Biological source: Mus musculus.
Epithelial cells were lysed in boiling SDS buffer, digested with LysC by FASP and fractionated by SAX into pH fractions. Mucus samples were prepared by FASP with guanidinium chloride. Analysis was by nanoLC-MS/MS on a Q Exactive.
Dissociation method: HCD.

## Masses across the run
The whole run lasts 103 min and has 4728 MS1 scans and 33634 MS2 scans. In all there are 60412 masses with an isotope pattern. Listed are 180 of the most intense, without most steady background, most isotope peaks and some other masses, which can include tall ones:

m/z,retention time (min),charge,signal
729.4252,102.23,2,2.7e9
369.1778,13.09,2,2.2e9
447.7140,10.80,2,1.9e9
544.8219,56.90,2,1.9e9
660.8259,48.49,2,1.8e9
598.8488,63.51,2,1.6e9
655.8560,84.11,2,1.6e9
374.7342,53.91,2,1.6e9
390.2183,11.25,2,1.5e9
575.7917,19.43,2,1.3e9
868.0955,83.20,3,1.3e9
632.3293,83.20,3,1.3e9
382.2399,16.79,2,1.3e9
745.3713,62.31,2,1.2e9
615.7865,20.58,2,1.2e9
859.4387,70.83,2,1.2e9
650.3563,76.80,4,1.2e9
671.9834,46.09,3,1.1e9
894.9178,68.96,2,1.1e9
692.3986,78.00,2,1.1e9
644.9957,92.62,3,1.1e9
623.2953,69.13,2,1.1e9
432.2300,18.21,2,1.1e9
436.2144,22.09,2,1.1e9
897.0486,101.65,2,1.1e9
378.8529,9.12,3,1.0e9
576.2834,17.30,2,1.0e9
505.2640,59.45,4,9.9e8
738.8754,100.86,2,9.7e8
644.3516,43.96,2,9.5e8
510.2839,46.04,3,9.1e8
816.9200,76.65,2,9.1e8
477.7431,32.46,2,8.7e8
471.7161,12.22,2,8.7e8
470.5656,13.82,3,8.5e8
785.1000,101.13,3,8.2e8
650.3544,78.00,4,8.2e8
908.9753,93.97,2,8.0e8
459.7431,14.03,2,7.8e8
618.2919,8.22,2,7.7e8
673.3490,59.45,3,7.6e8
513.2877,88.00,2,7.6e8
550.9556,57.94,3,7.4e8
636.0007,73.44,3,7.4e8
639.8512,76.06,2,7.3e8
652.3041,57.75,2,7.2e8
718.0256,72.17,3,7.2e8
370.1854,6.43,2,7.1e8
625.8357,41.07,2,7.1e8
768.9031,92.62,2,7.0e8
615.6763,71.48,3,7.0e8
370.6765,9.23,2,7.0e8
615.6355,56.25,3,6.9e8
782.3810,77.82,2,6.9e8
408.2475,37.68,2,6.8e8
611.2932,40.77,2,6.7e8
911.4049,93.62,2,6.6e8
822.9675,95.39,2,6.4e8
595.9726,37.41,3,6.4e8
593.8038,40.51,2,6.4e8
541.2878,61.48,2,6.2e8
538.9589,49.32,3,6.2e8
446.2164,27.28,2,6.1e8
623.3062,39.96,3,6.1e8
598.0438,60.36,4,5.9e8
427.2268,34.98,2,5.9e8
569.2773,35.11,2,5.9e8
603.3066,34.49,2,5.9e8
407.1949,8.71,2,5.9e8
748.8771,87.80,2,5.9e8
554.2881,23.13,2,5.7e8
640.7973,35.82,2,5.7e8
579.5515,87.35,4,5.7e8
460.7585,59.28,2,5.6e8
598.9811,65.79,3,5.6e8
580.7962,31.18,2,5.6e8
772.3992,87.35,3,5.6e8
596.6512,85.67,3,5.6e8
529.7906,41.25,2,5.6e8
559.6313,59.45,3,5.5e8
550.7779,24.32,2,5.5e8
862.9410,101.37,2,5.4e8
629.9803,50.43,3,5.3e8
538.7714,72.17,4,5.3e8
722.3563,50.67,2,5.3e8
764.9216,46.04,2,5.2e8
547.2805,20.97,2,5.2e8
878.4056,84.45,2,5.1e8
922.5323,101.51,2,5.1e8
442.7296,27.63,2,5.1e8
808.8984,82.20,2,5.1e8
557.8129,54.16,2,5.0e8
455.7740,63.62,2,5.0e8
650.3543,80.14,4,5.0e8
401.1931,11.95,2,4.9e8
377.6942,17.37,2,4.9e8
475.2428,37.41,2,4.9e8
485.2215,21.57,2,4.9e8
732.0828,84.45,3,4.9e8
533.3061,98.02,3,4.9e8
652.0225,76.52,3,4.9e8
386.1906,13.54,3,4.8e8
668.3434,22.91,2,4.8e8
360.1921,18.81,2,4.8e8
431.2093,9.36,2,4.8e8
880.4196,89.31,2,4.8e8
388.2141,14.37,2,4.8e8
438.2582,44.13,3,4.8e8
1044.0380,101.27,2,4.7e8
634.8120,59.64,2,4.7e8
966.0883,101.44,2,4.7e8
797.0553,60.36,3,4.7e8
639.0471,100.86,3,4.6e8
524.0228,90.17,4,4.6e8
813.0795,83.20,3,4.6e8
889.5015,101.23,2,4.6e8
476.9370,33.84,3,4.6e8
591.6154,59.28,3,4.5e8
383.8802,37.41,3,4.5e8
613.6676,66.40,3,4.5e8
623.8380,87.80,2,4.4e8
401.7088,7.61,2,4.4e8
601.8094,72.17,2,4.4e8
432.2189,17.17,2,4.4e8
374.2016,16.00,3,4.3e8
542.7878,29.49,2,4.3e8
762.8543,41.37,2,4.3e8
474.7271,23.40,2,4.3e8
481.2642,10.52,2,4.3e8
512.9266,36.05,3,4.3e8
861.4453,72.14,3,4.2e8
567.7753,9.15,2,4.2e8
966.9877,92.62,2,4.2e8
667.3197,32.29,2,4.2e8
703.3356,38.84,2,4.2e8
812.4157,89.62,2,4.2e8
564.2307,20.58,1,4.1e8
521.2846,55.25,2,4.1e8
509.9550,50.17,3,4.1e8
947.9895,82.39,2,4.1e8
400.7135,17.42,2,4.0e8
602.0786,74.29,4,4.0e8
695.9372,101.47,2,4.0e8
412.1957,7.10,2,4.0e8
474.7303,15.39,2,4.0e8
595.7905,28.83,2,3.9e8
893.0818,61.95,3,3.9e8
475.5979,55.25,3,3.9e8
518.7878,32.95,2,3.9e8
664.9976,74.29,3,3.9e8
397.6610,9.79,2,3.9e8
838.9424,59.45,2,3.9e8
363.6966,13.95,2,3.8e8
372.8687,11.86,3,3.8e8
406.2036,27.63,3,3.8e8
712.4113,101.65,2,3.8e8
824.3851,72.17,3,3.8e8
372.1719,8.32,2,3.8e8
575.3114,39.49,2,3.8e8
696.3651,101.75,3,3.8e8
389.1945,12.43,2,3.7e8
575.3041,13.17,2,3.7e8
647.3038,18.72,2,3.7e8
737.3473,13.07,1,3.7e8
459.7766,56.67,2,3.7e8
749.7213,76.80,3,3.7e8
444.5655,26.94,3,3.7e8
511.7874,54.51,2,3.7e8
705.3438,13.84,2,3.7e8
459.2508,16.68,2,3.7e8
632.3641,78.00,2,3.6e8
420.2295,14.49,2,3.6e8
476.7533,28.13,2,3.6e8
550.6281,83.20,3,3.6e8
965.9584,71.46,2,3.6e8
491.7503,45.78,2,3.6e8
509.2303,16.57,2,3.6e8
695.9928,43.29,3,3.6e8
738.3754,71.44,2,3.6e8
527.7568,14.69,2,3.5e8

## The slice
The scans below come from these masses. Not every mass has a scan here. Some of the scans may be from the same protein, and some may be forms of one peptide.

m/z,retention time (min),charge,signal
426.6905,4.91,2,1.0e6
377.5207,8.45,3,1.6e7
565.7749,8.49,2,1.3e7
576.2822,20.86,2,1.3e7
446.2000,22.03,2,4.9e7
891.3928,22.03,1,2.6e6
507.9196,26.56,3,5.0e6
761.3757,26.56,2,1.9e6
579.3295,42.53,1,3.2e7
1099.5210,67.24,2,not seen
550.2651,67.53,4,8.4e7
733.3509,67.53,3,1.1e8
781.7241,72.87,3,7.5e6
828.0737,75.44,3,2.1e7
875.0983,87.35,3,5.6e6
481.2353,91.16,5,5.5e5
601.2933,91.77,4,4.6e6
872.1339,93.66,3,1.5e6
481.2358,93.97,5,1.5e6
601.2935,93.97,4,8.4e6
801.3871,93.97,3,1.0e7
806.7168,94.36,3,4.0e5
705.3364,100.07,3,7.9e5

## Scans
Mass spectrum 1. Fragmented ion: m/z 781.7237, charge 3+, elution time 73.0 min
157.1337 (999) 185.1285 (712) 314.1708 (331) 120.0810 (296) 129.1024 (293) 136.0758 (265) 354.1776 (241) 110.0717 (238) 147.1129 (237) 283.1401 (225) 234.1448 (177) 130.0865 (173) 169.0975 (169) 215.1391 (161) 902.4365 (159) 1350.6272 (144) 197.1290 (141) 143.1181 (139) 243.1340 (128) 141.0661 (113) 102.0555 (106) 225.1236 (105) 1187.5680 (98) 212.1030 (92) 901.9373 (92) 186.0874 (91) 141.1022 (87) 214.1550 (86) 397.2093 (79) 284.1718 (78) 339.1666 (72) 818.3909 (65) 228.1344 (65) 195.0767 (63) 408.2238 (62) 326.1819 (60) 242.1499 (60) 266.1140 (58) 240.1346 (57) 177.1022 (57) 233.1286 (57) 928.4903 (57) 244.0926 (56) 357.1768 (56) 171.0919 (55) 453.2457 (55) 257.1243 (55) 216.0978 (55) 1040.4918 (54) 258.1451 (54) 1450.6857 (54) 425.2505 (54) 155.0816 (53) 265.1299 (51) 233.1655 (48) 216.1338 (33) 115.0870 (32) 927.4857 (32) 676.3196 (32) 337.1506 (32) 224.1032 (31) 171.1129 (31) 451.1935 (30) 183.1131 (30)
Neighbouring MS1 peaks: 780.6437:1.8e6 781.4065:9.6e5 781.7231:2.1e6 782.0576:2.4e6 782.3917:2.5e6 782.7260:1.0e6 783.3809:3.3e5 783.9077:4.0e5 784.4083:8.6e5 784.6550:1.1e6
Putative peptide: AIELNPANAVYFC(+57.02)NRAAAYSK
How sure: fairly confident
Runners-up: none found
Protein: Small glutamine-rich tetratricopeptide repeat-containing protein alpha (Sgta, Q8BJU0)
Interpreted peaks: 157.1337 is a2, 185.1285 is b2, 314.1708 is b3, 120.0810 is F immonium, 129.1024 is y1-H2O, 136.0758 is Y immonium, 354.1776 is internal PANA, 147.1129 is y1, 283.1401 is internal NPA, 234.1448 is y2, 130.0865 is y1-NH3, 169.0975 is internal PA, 215.1391 is internal IE-CO, 902.4365 is y16^2 13C, 1350.6272 is y11, 143.1181 is internal AV-CO, 243.1340 is internal IE, 102.0555 is E immonium, 225.1236 is internal IE-H2O, 1187.5680 is y10, 212.1030 is internal NP, 901.9373 is y16^2, 186.0874 is internal AN, 141.1022 is internal PA-CO, 397.2093 is y3, 339.1666 is internal ELN-H2O, 228.1344 is internal LN, 357.1768 is internal ELN, 453.2457 is internal PANAV, 257.1243 is internal ANA, 1040.4918 is y9, 216.1338 is y2-H2O, 171.1129 is internal AV

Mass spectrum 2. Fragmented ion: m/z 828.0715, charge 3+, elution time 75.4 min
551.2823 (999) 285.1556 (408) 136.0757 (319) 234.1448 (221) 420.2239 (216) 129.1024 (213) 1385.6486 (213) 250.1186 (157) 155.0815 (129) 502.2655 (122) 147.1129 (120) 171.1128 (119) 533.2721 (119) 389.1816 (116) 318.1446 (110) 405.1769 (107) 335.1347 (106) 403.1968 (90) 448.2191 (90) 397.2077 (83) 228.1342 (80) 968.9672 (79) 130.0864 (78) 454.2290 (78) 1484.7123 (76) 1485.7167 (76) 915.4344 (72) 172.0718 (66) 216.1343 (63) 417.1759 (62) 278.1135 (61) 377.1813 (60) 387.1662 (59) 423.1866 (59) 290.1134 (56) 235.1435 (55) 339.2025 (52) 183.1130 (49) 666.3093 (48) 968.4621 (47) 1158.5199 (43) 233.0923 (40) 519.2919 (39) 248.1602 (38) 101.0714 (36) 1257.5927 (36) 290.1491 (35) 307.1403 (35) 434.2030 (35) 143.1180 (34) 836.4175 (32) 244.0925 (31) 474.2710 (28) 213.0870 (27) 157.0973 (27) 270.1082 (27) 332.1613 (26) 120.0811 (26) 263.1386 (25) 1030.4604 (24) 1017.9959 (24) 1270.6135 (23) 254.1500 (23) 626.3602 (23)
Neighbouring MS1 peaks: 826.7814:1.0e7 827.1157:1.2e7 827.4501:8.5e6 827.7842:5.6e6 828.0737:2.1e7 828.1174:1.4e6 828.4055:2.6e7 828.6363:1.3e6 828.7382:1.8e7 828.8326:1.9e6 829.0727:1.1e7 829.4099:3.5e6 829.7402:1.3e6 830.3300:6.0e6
Putative peptide: LGNYVGAVQDC(+57.02)ERAIGIDPGYSK
How sure: confident
Runners-up: none found
Protein: Small glutamine-rich tetratricopeptide repeat-containing protein alpha (Sgta, Q8BJU0)
Interpreted peaks: 551.2823 is y5, 285.1556 is b3, 136.0757 is Y immonium, 234.1448 is y2, 420.2239 is a4, 129.1024 is y1-H2O, 250.1186 is internal NY-CO, 155.0815 is internal PG, 147.1129 is y1, 171.1128 is b2, 533.2721 is y5-H2O, 318.1446 is internal PGY, 405.1769 is internal PGYS, 335.1347 is internal GNY, 448.2191 is b4, 397.2077 is y3, 228.1342 is internal VQ, 968.9672 is y18^2 13C, 130.0864 is y1-NH3, 454.2290 is y4, 172.0718 is internal GN, 216.1343 is y2-H2O, 278.1135 is internal NY, 377.1813 is internal NYV, 235.1435 is internal YV-CO, 666.3093 is y6, 968.4621 is y18^2, 101.0714 is Q immonium, 434.2030 is internal GNYV, 143.1180 is a2, 836.4175 is y8, 244.0925 is internal QD, 213.0870 is internal DP, 157.0973 is internal VG, 270.1082 is internal DPG, 263.1386 is internal YV, 1017.9959 is y19^2

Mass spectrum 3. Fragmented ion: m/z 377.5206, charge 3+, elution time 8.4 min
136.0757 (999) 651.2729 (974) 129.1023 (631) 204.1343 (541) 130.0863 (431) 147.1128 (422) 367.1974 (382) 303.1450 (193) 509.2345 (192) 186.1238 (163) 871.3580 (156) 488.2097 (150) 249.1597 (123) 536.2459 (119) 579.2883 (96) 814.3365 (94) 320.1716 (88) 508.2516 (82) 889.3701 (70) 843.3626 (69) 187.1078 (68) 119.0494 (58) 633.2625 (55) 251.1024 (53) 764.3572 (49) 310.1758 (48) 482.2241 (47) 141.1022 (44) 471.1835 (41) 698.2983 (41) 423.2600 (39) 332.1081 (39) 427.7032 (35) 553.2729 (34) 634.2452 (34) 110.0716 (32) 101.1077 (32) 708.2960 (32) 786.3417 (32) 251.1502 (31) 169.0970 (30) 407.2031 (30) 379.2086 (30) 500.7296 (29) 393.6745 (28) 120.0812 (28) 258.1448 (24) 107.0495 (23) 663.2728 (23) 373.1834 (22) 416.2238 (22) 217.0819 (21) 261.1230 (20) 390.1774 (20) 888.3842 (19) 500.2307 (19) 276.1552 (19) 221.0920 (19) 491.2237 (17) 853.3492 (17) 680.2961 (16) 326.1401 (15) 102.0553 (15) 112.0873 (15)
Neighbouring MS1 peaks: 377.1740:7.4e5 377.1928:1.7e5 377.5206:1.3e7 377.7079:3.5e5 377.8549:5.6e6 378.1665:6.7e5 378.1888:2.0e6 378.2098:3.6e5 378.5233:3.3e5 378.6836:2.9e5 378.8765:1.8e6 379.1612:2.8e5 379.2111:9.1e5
Putative peptide: LYRSEDYGK
How sure: confident
Runners-up: none found
Protein: Sortilin (Sort1, Q6PHU5)
Interpreted peaks: 136.0757 is Y immonium, 129.1023 is y1-H2O, 204.1343 is y2, 130.0863 is y1-NH3, 147.1128 is y1, 367.1974 is y3, 509.2345 is y8^2, 186.1238 is y2-H2O, 488.2097 is internal RSED, 249.1597 is a2, 536.2459 is internal YRSE, 320.1716 is internal YR, 187.1078 is y2-NH3, 764.3572 is b6, 482.2241 is y4, 698.2983 is y6, 332.1081 is internal SED, 427.7032 is y7^2, 101.1077 is K immonium, 407.2031 is internal YRS, 373.1834 is internal RSE, 217.0819 is internal SE, 500.2307 is y8-H2O^2, 221.0920 is internal YG, 102.0553 is E immonium, 112.0873 is R-NH3 immonium

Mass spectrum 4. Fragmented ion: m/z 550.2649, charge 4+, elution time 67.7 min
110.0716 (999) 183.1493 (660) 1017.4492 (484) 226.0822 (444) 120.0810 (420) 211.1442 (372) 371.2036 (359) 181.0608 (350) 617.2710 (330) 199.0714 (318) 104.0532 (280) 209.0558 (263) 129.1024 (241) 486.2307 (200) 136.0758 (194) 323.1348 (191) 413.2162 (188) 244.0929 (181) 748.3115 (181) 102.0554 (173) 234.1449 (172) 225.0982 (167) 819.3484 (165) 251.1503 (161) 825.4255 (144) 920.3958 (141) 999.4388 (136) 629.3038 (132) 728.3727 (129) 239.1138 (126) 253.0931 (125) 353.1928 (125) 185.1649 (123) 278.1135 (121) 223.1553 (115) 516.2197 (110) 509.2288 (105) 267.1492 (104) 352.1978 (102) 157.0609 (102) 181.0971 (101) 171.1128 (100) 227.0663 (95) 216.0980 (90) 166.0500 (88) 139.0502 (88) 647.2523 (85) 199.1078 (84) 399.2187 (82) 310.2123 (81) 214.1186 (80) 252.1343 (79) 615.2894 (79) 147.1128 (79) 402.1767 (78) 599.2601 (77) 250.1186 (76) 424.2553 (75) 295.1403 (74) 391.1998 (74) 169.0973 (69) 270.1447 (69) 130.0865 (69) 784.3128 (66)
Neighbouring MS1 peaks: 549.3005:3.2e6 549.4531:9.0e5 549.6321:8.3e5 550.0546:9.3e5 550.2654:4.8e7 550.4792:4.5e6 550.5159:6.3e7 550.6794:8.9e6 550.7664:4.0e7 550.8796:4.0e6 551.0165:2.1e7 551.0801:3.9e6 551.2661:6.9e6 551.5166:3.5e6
Putative peptide: ENPLVNYTHLPTAMMDHSK
How sure: confident
Runners-up: none found
Protein: Sulfotransferase 1B1 (Sult1b1, Q9QWG7)
Interpreted peaks: 110.0716 is H immonium, 183.1493 is internal PL-CO, 1017.4492 is y9, 226.0822 is b2-H2O, 211.1442 is internal PL, 371.2036 is y3, 617.2710 is y5, 104.0532 is M immonium, 129.1024 is y1-H2O, 486.2307 is y4, 136.0758 is Y immonium, 323.1348 is b3-H2O, 244.0929 is b2, 748.3115 is y6, 102.0554 is a1, 234.1449 is y2, 225.0982 is internal HS, 819.3484 is y7, 251.1503 is internal HL, 920.3958 is y8, 999.4388 is y9-H2O, 239.1138 is internal TH, 253.0931 is internal DH, 353.1928 is y3-H2O, 278.1135 is internal NY, 223.1553 is internal HL-CO, 516.2197 is internal NYTH, 509.2288 is y9^2, 352.1978 is internal THL, 181.0971 is internal PT-H2O, 171.1128 is internal PT-CO, 227.0663 is b2-NH3, 216.0980 is a2, 647.2523 is internal PTAMMD, 199.1078 is internal PT, 310.2123 is internal PLV, 214.1186 is internal VN, 252.1343 is internal PTA-H2O, 147.1128 is y1, 402.1767 is internal YTH, 599.2601 is y5-H2O, 250.1186 is internal NY-CO, 424.2553 is internal NPLV, 270.1447 is internal PTA, 130.0865 is y1-NH3

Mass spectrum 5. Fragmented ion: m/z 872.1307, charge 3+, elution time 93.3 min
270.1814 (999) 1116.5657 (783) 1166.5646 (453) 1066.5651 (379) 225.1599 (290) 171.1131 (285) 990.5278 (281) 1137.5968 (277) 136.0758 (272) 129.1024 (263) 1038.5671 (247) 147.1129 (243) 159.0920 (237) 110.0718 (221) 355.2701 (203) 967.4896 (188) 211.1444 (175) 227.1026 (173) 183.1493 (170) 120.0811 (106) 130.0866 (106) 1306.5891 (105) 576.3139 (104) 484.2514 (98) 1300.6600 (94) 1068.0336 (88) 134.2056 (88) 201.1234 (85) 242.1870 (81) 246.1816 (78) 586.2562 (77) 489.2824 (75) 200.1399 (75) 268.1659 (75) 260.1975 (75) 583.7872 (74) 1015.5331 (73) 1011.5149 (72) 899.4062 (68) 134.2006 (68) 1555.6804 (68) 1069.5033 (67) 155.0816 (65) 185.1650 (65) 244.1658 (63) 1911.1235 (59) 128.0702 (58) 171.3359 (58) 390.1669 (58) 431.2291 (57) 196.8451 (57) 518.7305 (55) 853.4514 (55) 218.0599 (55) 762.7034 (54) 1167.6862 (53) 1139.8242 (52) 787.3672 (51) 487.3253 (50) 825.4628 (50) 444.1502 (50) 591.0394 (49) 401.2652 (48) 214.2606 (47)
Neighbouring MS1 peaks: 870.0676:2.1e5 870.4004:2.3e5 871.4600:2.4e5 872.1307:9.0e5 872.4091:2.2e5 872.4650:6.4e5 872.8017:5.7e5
Putative peptide: LGVIPNTEGRVVNVPGLYC(+57.02)SGWVK
How sure: fairly confident
Runners-up: none found
Protein: NADPH:adrenodoxin oxidoreductase, mitochondrial (Fdxr, Q61578)
Interpreted peaks: 270.1814 is b3, 1116.5657 is y20^2, 1166.5646 is y10, 171.1131 is b2, 136.0758 is Y immonium, 129.1024 is y1-H2O, 147.1129 is y1, 159.0920 is W immonium, 211.1444 is internal IP, 183.1493 is internal IP-CO, 130.0866 is y1-NH3, 576.3139 is y5, 1068.0336 is y19^2, 242.1870 is a3, 246.1816 is y2, 489.2824 is y4, 268.1659 is internal PGL, 583.7872 is y10^2, 899.4062 is y7, 155.0816 is internal PG, 431.2291 is internal PGLY

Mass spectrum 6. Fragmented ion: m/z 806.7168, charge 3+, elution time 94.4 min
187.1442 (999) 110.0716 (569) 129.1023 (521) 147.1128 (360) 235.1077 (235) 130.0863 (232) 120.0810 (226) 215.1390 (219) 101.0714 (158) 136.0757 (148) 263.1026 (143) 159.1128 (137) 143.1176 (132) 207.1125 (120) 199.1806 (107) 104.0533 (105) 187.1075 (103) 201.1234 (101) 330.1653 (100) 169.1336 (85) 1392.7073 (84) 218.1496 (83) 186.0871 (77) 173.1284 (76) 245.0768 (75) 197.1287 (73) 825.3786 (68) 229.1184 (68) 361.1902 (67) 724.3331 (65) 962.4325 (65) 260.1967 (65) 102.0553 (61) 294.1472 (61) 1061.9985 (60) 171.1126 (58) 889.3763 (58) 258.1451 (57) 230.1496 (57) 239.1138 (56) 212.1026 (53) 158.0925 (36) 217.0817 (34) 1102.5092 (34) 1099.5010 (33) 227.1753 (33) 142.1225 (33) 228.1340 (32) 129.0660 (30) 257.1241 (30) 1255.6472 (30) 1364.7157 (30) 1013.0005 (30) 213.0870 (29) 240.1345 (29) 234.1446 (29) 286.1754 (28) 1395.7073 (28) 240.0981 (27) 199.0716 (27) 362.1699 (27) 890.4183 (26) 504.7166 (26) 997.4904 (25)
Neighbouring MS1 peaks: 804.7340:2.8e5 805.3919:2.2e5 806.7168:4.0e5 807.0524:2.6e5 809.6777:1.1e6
Putative peptide: TLDEEALDRIVHHTSFEMM(+15.99)K
How sure: leaning
Runners-up: TLDEEALDRIVHHTSFEM(+15.99)MK, doubtful
Same sequence; the site is what is uncertain.
Protein: Sulfotransferase 1B1 (Sult1b1, Q9QWG7)
Interpreted peaks under the best match: 187.1442 is a2, 110.0716 is H immonium, 129.1023 is y1-H2O, 147.1128 is y1, 235.1077 is internal SF, 130.0863 is y1-NH3, 120.0810 is F immonium, 215.1390 is b2, 207.1125 is internal SF-CO, 104.0533 is M immonium, 201.1234 is internal LD-CO, 330.1653 is b3, 1392.7073 is b12, 245.0768 is internal DE, 197.1287 is b2-H2O, 825.3786 is y7-CH4SO, 229.1184 is internal LD, 361.1902 is y3-CH4SO, 724.3331 is y6-CH4SO, 962.4325 is y8-CH4SO, 102.0553 is E immonium, 294.1472 is y2, 889.3763 is y7, 230.1496 is y2-CH4SO, 239.1138 is internal HT, 217.0817 is internal DE-CO, 1102.5092 is y18^2, 1099.5010 is y9-CH4SO, 1255.6472 is b11, 1364.7157 is a12, 504.7166 is y8-H2O^2, 997.4904 is b17^2

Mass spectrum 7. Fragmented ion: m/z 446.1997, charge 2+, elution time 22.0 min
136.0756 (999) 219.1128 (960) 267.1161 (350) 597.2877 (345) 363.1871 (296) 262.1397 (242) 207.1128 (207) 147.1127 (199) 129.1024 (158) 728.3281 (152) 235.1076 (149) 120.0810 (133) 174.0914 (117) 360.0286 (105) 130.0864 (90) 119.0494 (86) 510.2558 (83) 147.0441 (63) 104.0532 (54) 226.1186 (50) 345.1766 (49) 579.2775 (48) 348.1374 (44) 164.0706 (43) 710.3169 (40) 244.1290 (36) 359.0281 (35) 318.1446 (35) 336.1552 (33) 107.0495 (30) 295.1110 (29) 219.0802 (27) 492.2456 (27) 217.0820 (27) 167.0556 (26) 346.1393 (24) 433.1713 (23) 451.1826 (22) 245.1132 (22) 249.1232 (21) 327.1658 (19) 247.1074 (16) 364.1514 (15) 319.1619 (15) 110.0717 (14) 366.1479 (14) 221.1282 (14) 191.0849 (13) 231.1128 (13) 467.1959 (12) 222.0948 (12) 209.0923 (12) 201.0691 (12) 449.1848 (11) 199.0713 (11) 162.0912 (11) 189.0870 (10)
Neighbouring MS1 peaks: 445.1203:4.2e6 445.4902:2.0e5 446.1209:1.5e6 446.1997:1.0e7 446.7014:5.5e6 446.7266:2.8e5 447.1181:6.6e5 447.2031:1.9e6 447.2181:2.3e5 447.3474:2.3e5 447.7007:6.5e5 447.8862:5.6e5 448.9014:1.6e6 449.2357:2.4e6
Putative peptide: YMSFTDK
How sure: confident
Runners-up: none found
Protein: Serine/threonine-protein kinase PAK 1 (Pak1, O88643)
Interpreted peaks: 136.0756 is Y immonium, 267.1161 is a2, 597.2877 is y5, 363.1871 is y3, 262.1397 is y2, 207.1128 is internal SF-CO, 147.1127 is y1, 129.1024 is y1-H2O, 728.3281 is y6, 235.1076 is internal SF, 120.0810 is F immonium, 130.0864 is y1-NH3, 510.2558 is y4, 104.0532 is M immonium, 345.1766 is y3-H2O, 579.2775 is y5-H2O, 348.1374 is internal MSF-H2O, 710.3169 is y6-H2O, 244.1290 is y2-H2O, 318.1446 is internal SFT-H2O, 336.1552 is internal SFT, 295.1110 is b2, 219.0802 is internal MS, 492.2456 is y4-H2O, 217.0820 is internal TD, 346.1393 is internal FTD-H2O, 451.1826 is internal SFTD, 245.1132 is y2-NH3, 249.1232 is internal FT, 364.1514 is internal FTD, 366.1479 is internal MSF, 221.1282 is internal FT-CO, 191.0849 is internal MS-CO, 231.1128 is internal FT-H2O, 467.1959 is internal MSFT, 201.0691 is internal MS-H2O, 199.0713 is internal TD-H2O, 189.0870 is internal TD-CO

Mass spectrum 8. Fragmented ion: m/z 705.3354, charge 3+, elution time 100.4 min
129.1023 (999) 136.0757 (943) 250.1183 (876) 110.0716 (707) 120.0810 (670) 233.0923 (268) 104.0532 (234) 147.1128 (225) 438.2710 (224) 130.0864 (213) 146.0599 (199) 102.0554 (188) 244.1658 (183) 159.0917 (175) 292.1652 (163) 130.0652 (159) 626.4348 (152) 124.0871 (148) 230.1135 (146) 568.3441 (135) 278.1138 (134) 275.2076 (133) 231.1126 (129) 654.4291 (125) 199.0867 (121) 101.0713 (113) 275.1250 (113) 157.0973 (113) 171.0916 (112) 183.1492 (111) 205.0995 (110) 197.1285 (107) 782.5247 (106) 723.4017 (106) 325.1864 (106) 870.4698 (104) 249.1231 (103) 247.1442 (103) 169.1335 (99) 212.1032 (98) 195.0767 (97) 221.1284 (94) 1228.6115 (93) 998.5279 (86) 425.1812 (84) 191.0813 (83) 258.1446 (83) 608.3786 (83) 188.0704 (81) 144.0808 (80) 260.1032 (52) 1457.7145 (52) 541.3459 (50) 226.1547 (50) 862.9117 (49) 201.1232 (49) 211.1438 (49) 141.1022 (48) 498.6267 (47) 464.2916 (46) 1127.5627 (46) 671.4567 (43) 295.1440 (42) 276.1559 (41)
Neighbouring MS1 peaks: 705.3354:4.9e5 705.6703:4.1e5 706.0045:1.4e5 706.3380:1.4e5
Putative peptide: NYFTMTQTEQFDAVYKK
How sure: confident
Runners-up: none found
Protein: Sulfotransferase 1B1 (Sult1b1, Q9QWG7)
Interpreted peaks: 129.1023 is y1-H2O, 136.0757 is Y immonium, 250.1183 is a2, 120.0810 is F immonium, 104.0532 is M immonium, 147.1128 is y1, 438.2710 is y3, 130.0864 is y1-NH3, 102.0554 is E immonium, 292.1652 is internal YK, 230.1135 is internal TQ, 278.1138 is b2, 275.2076 is y2, 231.1126 is internal FT-H2O, 101.0713 is Q immonium, 723.4017 is y6, 870.4698 is y7, 249.1231 is internal FT, 212.1032 is internal TQ-H2O, 221.1284 is internal FT-CO, 1228.6115 is y10, 998.5279 is y8, 425.1812 is b3, 608.3786 is y5, 260.1032 is b2-H2O, 1457.7145 is y12, 1127.5627 is y9

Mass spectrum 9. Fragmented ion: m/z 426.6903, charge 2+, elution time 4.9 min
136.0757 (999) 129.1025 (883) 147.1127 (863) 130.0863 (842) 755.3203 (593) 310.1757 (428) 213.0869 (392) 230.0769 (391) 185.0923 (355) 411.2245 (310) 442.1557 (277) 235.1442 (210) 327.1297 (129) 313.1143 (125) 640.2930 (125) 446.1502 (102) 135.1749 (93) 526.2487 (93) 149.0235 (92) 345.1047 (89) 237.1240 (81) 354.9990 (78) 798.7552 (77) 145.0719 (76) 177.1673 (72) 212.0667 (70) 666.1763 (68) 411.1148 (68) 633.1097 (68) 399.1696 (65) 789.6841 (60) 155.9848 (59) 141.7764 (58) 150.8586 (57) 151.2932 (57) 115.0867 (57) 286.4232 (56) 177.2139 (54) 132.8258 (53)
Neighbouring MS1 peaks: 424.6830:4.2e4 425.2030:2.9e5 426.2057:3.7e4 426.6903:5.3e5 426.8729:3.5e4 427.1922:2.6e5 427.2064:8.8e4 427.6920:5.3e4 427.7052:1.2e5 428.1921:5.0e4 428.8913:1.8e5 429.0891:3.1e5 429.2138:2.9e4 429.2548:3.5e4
Putative peptide: PDNDTYK
How sure: confident
Runners-up: none found
Protein: Small glutamine-rich tetratricopeptide repeat-containing protein alpha (Sgta, Q8BJU0)
Interpreted peaks: 136.0757 is Y immonium, 129.1025 is y1-H2O, 147.1127 is y1, 130.0863 is y1-NH3, 755.3203 is y6, 310.1757 is y2, 213.0869 is b2, 230.0769 is internal DN, 185.0923 is a2, 411.2245 is y3, 442.1557 is b4, 327.1297 is b3, 640.2930 is y5, 446.1502 is internal DNDT, 526.2487 is y4, 345.1047 is internal DND

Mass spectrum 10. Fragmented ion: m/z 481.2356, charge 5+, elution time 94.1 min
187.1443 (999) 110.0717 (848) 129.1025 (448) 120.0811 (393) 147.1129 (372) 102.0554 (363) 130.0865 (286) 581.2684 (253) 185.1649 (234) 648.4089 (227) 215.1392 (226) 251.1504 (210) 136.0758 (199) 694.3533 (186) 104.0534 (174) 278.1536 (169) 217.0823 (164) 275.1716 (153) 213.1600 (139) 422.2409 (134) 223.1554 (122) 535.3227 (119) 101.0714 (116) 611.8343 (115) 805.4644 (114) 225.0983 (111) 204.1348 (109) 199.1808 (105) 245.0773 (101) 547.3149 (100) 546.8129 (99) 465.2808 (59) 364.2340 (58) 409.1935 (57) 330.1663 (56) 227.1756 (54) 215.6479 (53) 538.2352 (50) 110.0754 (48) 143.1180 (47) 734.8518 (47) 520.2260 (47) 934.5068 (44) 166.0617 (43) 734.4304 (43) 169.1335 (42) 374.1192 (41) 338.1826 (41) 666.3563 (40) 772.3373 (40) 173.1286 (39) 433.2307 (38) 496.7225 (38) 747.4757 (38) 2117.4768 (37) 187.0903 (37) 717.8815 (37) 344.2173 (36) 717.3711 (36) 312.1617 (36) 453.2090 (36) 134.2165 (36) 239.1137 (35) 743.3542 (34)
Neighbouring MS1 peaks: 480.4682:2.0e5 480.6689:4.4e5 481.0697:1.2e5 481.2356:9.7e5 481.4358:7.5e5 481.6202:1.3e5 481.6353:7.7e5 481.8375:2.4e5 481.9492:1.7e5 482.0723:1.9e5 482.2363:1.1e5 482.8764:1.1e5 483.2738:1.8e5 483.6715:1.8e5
Putative peptide: TLDEEALDRIVHHTSFEMMK
How sure: fairly confident
Runners-up: none found
Protein: Sulfotransferase 1B1 (Sult1b1, Q9QWG7)
Interpreted peaks: 187.1443 is a2, 110.0717 is H immonium, 129.1025 is y1-H2O, 120.0811 is F immonium, 147.1129 is y1, 102.0554 is E immonium, 130.0865 is y1-NH3, 185.1649 is internal IV-CO, 215.1392 is b2, 104.0534 is M immonium, 278.1536 is y2, 217.0823 is internal DE-CO, 213.1600 is internal IV, 245.0773 is internal DE, 409.1935 is y3, 330.1663 is b3, 538.2352 is y4, 520.2260 is y4-H2O, 374.1192 is internal DEE, 772.3373 is y6, 496.7225 is y8-H2O^2, 239.1137 is internal HT

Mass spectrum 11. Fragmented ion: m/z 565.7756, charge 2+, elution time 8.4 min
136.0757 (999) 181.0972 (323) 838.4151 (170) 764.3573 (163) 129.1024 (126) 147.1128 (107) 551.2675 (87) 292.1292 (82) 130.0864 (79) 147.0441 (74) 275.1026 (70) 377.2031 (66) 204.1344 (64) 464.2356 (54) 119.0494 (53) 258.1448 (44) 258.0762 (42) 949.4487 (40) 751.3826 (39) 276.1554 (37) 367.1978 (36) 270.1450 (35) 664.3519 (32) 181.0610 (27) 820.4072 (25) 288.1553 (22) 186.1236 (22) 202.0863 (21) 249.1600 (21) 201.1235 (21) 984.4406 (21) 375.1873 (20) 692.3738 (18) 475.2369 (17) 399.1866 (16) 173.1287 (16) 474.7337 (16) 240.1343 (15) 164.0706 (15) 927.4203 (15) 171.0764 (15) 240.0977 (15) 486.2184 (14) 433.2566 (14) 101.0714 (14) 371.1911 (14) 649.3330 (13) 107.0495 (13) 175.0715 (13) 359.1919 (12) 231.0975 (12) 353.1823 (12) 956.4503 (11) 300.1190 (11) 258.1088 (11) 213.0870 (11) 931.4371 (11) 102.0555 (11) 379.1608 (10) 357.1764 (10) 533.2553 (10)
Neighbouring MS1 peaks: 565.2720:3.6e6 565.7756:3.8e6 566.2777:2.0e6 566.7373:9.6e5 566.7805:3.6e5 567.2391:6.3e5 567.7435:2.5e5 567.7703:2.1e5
Putative peptide: YQSSLSSTEK with an M+1 precursor
How sure: fairly confident
Runners-up: none found
Protein: Endoplasmic reticulum aminopeptidase 1 (Erap1, Q9EQH2)
Interpreted peaks: 136.0757 is Y immonium, 838.4151 is y8, 129.1024 is y1-H2O, 147.1128 is y1, 551.2675 is y5, 292.1292 is b2, 130.0864 is y1-NH3, 275.1026 is b2-NH3, 377.2031 is y3, 464.2356 is y4, 258.1448 is y2-H2O, 949.4487 is y9-NH3, 751.3826 is y7, 276.1554 is y2, 270.1450 is internal SSL-H2O, 664.3519 is y6, 820.4072 is y8-H2O, 288.1553 is internal SSL, 201.1235 is internal SL, 375.1873 is internal SSLS, 475.2369 is y9-H2O^2 13C, 173.1287 is internal SL-CO, 474.7337 is y9-H2O^2, 101.0714 is Q immonium, 175.0715 is internal SS, 359.1919 is y3-H2O, 231.0975 is internal TE, 213.0870 is internal TE-H2O, 102.0555 is E immonium, 379.1608 is b3, 533.2553 is y5-H2O
Looks chimeric with: LYRSEDYGK (2+), giving 204.1344 is y2, 367.1978 is y3, 433.2566 is b3, 649.3330 is b5, 764.3573 is b6, 927.4203 is b7, 984.4406 is b8

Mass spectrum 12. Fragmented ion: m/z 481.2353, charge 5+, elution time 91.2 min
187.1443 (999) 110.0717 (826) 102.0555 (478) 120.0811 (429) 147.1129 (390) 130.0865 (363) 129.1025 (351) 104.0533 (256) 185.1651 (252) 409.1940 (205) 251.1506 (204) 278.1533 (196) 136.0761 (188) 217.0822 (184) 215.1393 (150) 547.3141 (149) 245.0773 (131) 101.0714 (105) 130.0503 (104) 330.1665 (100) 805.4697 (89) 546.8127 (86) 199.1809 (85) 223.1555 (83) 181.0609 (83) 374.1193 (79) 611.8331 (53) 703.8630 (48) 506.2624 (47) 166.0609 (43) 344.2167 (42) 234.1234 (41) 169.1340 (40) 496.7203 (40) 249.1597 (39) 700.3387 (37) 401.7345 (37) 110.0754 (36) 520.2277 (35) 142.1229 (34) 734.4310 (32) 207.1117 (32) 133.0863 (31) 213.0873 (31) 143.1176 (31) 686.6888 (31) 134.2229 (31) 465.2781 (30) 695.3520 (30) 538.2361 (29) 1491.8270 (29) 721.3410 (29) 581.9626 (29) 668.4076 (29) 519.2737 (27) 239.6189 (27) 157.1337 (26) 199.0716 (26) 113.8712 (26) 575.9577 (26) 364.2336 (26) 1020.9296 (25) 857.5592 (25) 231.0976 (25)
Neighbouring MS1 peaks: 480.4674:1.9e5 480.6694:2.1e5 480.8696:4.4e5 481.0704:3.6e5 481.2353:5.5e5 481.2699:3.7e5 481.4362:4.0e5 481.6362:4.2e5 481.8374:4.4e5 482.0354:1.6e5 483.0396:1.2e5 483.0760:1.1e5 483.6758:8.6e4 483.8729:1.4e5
Same precursor as scan 10, but 3 min earlier. The peaks in common include scan 10's b2, b3, y1, y2, y3 and y4.
Putative peptide: TLDEEALDRIVHHTSFEMMK
How sure: fairly confident
Runners-up: none found
Protein: Sulfotransferase 1B1 (Sult1b1, Q9QWG7)
Interpreted peaks: 187.1443 is a2, 110.0717 is H immonium, 102.0555 is E immonium, 120.0811 is F immonium, 147.1129 is y1, 130.0865 is y1-NH3, 129.1025 is y1-H2O, 104.0533 is M immonium, 409.1940 is y3, 278.1533 is y2, 217.0822 is internal DE-CO, 215.1393 is b2, 245.0773 is internal DE, 330.1665 is b3, 374.1193 is internal DEE, 496.7203 is y8-H2O^2, 520.2277 is y4-H2O, 538.2361 is y4, 581.9626 is y14^3

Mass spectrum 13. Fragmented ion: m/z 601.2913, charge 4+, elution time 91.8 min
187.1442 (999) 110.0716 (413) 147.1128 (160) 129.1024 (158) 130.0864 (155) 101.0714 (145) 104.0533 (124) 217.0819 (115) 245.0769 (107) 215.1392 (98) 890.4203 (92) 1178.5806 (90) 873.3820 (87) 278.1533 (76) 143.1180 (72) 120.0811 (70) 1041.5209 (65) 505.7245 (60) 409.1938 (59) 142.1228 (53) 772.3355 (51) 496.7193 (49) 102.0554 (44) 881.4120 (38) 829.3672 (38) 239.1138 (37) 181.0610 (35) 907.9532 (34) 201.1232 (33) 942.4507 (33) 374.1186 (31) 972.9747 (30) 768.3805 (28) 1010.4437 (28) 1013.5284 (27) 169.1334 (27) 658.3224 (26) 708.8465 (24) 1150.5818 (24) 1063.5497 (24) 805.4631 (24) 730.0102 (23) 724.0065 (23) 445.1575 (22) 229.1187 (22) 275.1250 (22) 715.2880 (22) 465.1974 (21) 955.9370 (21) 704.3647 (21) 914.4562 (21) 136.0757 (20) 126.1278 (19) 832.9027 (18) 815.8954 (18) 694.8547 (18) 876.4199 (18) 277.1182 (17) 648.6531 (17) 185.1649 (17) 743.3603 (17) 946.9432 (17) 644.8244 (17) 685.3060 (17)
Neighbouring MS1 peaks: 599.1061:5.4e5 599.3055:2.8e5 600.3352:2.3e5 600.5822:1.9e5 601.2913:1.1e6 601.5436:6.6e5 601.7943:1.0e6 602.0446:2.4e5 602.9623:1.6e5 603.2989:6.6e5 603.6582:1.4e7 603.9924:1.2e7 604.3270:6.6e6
Same neutral mass as scan 12, in a different charge state. Recurring here: scan 12's b2, y1, y2 and y3.
Putative peptide: TLDEEALDRIVHHTSFEMMK
How sure: confident
Runners-up: none found
Protein: Sulfotransferase 1B1 (Sult1b1, Q9QWG7)
Interpreted peaks: 187.1442 is a2, 110.0716 is H immonium, 147.1128 is y1, 129.1024 is y1-H2O, 130.0864 is y1-NH3, 104.0533 is M immonium, 217.0819 is internal DE-CO, 245.0769 is internal DE, 215.1392 is b2, 873.3820 is y7, 278.1533 is y2, 120.0811 is F immonium, 505.7245 is y8^2, 409.1938 is y3, 772.3355 is y6, 496.7193 is y8-H2O^2, 102.0554 is E immonium, 239.1138 is internal HT, 907.9532 is y15^2, 201.1232 is internal LD-CO, 374.1186 is internal DEE, 1010.4437 is y8, 730.0102 is y18^3, 445.1575 is internal DEEA, 229.1187 is internal LD, 275.1250 is internal HH, 465.1974 is internal TSFE, 815.8954 is y13^2, 277.1182 is internal FE, 648.6531 is y16^3, 685.3060 is y5

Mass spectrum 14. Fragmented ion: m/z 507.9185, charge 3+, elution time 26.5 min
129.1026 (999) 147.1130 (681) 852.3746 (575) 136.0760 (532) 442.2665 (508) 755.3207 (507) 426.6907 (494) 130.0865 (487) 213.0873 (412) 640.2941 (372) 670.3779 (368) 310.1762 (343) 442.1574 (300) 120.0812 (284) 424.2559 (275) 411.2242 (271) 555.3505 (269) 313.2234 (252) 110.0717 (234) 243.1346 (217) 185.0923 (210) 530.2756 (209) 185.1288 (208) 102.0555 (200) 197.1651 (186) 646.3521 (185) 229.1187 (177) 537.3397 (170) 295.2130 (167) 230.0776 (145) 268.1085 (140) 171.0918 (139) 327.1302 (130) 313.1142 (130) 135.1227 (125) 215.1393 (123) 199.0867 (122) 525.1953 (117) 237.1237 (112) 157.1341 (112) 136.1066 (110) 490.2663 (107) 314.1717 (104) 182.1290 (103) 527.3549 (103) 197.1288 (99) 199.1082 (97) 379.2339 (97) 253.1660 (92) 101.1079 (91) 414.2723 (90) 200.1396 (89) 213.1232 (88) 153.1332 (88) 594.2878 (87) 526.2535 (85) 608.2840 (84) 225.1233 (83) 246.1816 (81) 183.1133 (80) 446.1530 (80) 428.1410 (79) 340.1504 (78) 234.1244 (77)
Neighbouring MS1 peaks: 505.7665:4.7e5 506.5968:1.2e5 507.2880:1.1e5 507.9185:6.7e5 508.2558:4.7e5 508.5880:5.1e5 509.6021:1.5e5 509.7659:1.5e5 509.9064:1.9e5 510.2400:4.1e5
Compared with scan 9, the neutral mass is about 669.37 Da heavier. Shared peaks include that scan's y1, y2, y3, y4, y5 and y6.
Putative peptide: KALELDPDNDTYK
How sure: confident
Runners-up: none found
Protein: Small glutamine-rich tetratricopeptide repeat-containing protein alpha (Sgta, Q8BJU0)
Interpreted peaks: 129.1026 is y1-H2O, 147.1130 is y1, 852.3746 is y7, 136.0760 is Y immonium, 442.2665 is b4, 755.3207 is y6, 426.6907 is y7^2, 130.0865 is y1-NH3, 213.0873 is internal DP, 640.2941 is y5, 670.3779 is b6, 310.1762 is y2, 442.1574 is internal DPDN, 424.2559 is b4-H2O, 411.2242 is y3, 555.3505 is b5, 313.2234 is b3, 243.1346 is internal LE, 185.0923 is internal DP-CO, 185.1288 is internal AL, 102.0555 is E immonium, 229.1187 is internal LD, 537.3397 is b5-H2O, 295.2130 is b3-H2O, 230.0776 is internal DN, 327.1302 is internal PDN, 215.1393 is internal LE-CO, 157.1341 is internal AL-CO, 314.1717 is internal ALE, 182.1290 is b2-H2O, 527.3549 is a5, 101.1079 is a1, 414.2723 is a4, 200.1396 is b2, 213.1232 is b4-NH3^2, 526.2535 is y4, 225.1233 is internal LE-H2O, 183.1133 is b2-NH3, 446.1530 is internal DNDT

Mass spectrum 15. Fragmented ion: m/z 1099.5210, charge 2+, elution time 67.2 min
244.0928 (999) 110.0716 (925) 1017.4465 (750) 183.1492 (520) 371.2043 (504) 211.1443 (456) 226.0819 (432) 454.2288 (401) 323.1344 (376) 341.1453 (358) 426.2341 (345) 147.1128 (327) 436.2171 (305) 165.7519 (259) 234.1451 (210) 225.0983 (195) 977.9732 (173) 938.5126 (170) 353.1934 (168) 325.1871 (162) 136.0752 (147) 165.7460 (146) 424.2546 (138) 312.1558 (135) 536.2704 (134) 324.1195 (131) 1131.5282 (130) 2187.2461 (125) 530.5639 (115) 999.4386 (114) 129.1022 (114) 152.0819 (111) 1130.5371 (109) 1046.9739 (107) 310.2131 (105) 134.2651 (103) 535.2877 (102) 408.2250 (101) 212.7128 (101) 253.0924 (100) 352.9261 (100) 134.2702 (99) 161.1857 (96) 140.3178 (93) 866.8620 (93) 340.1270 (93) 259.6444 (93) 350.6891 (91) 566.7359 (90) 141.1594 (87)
The same neutral mass as scan 4, at another charge and at about the same time. Shared peaks include scan 4's b2, y1, y2, y3 and y9.
Putative peptide: ENPLVNYTHLPTAMMDHSK
How sure: fairly confident
Runners-up: none found
Protein: Sulfotransferase 1B1 (Sult1b1, Q9QWG7)
Interpreted peaks: 244.0928 is b2, 110.0716 is H immonium, 1017.4465 is y9, 183.1492 is internal PL-CO, 371.2043 is y3, 211.1443 is internal PL, 226.0819 is b2-H2O, 454.2288 is b4, 323.1344 is b3-H2O, 341.1453 is b3, 426.2341 is a4, 147.1128 is y1, 436.2171 is b4-H2O, 234.1451 is y2, 225.0983 is internal HS, 977.9732 is y17^2, 353.1934 is y3-H2O, 325.1871 is internal NPL, 136.0752 is Y immonium, 424.2546 is internal NPLV, 536.2704 is b5-NH3, 324.1195 is b3-NH3, 999.4386 is y9-H2O, 129.1022 is y1-H2O, 1130.5371 is y10, 310.2131 is internal PLV, 535.2877 is b5-H2O, 253.0924 is internal DH, 340.1270 is internal DHS

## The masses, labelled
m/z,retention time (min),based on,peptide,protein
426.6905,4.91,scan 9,PDNDTYK,Sgta
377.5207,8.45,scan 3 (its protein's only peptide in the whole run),LYRSEDYGK,Sort1 (rests on one peptide)
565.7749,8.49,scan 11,YQSSLSSTEK with an M+1 precursor,Erap1
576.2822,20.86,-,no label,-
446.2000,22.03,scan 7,YMSFTDK,Pak1
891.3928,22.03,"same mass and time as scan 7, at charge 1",YMSFTDK,Pak1
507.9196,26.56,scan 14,KALELDPDNDTYK,Sgta
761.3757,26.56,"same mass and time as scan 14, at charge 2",KALELDPDNDTYK,Sgta
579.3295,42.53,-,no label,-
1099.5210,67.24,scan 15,ENPLVNYTHLPTAMMDHSK,Sult1b1
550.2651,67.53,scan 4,ENPLVNYTHLPTAMMDHSK,Sult1b1
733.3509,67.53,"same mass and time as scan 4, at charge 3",ENPLVNYTHLPTAMMDHSK,Sult1b1
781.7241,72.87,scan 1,AIELNPANAVYFC(+57.02)NRAAAYSK,Sgta
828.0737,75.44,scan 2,LGNYVGAVQDC(+57.02)ERAIGIDPGYSK,Sgta
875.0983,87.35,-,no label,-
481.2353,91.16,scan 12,TLDEEALDRIVHHTSFEMMK,Sult1b1
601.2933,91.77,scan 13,TLDEEALDRIVHHTSFEMMK,Sult1b1
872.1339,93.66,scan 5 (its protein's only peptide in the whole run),LGVIPNTEGRVVNVPGLYC(+57.02)SGWVK,Fdxr (rests on one peptide)
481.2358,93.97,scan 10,TLDEEALDRIVHHTSFEMMK,Sult1b1
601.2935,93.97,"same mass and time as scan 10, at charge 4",TLDEEALDRIVHHTSFEMMK,Sult1b1
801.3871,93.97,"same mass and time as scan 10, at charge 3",TLDEEALDRIVHHTSFEMMK,Sult1b1
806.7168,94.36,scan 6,TLDEEALDRIVHHTSFEMM(+15.99)K (site uncertain),Sult1b1
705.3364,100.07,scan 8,NYFTMTQTEQFDAVYKK,Sult1b1

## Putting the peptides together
- Scans 1, 2, 9 and 14: 4 peptides of Small glutamine-rich tetratricopeptide repeat-containing protein alpha (Sgta, Q8BJU0). These scans cover residues 118-161 and 185-197 of its 315 residues.
- Scans 4, 6, 8, 10, 12, 13 and 15: 3 peptides of Sulfotransferase 1B1 (Sult1b1, Q9QWG7). These scans cover residues 215-253 and 267-283 of its 299 residues.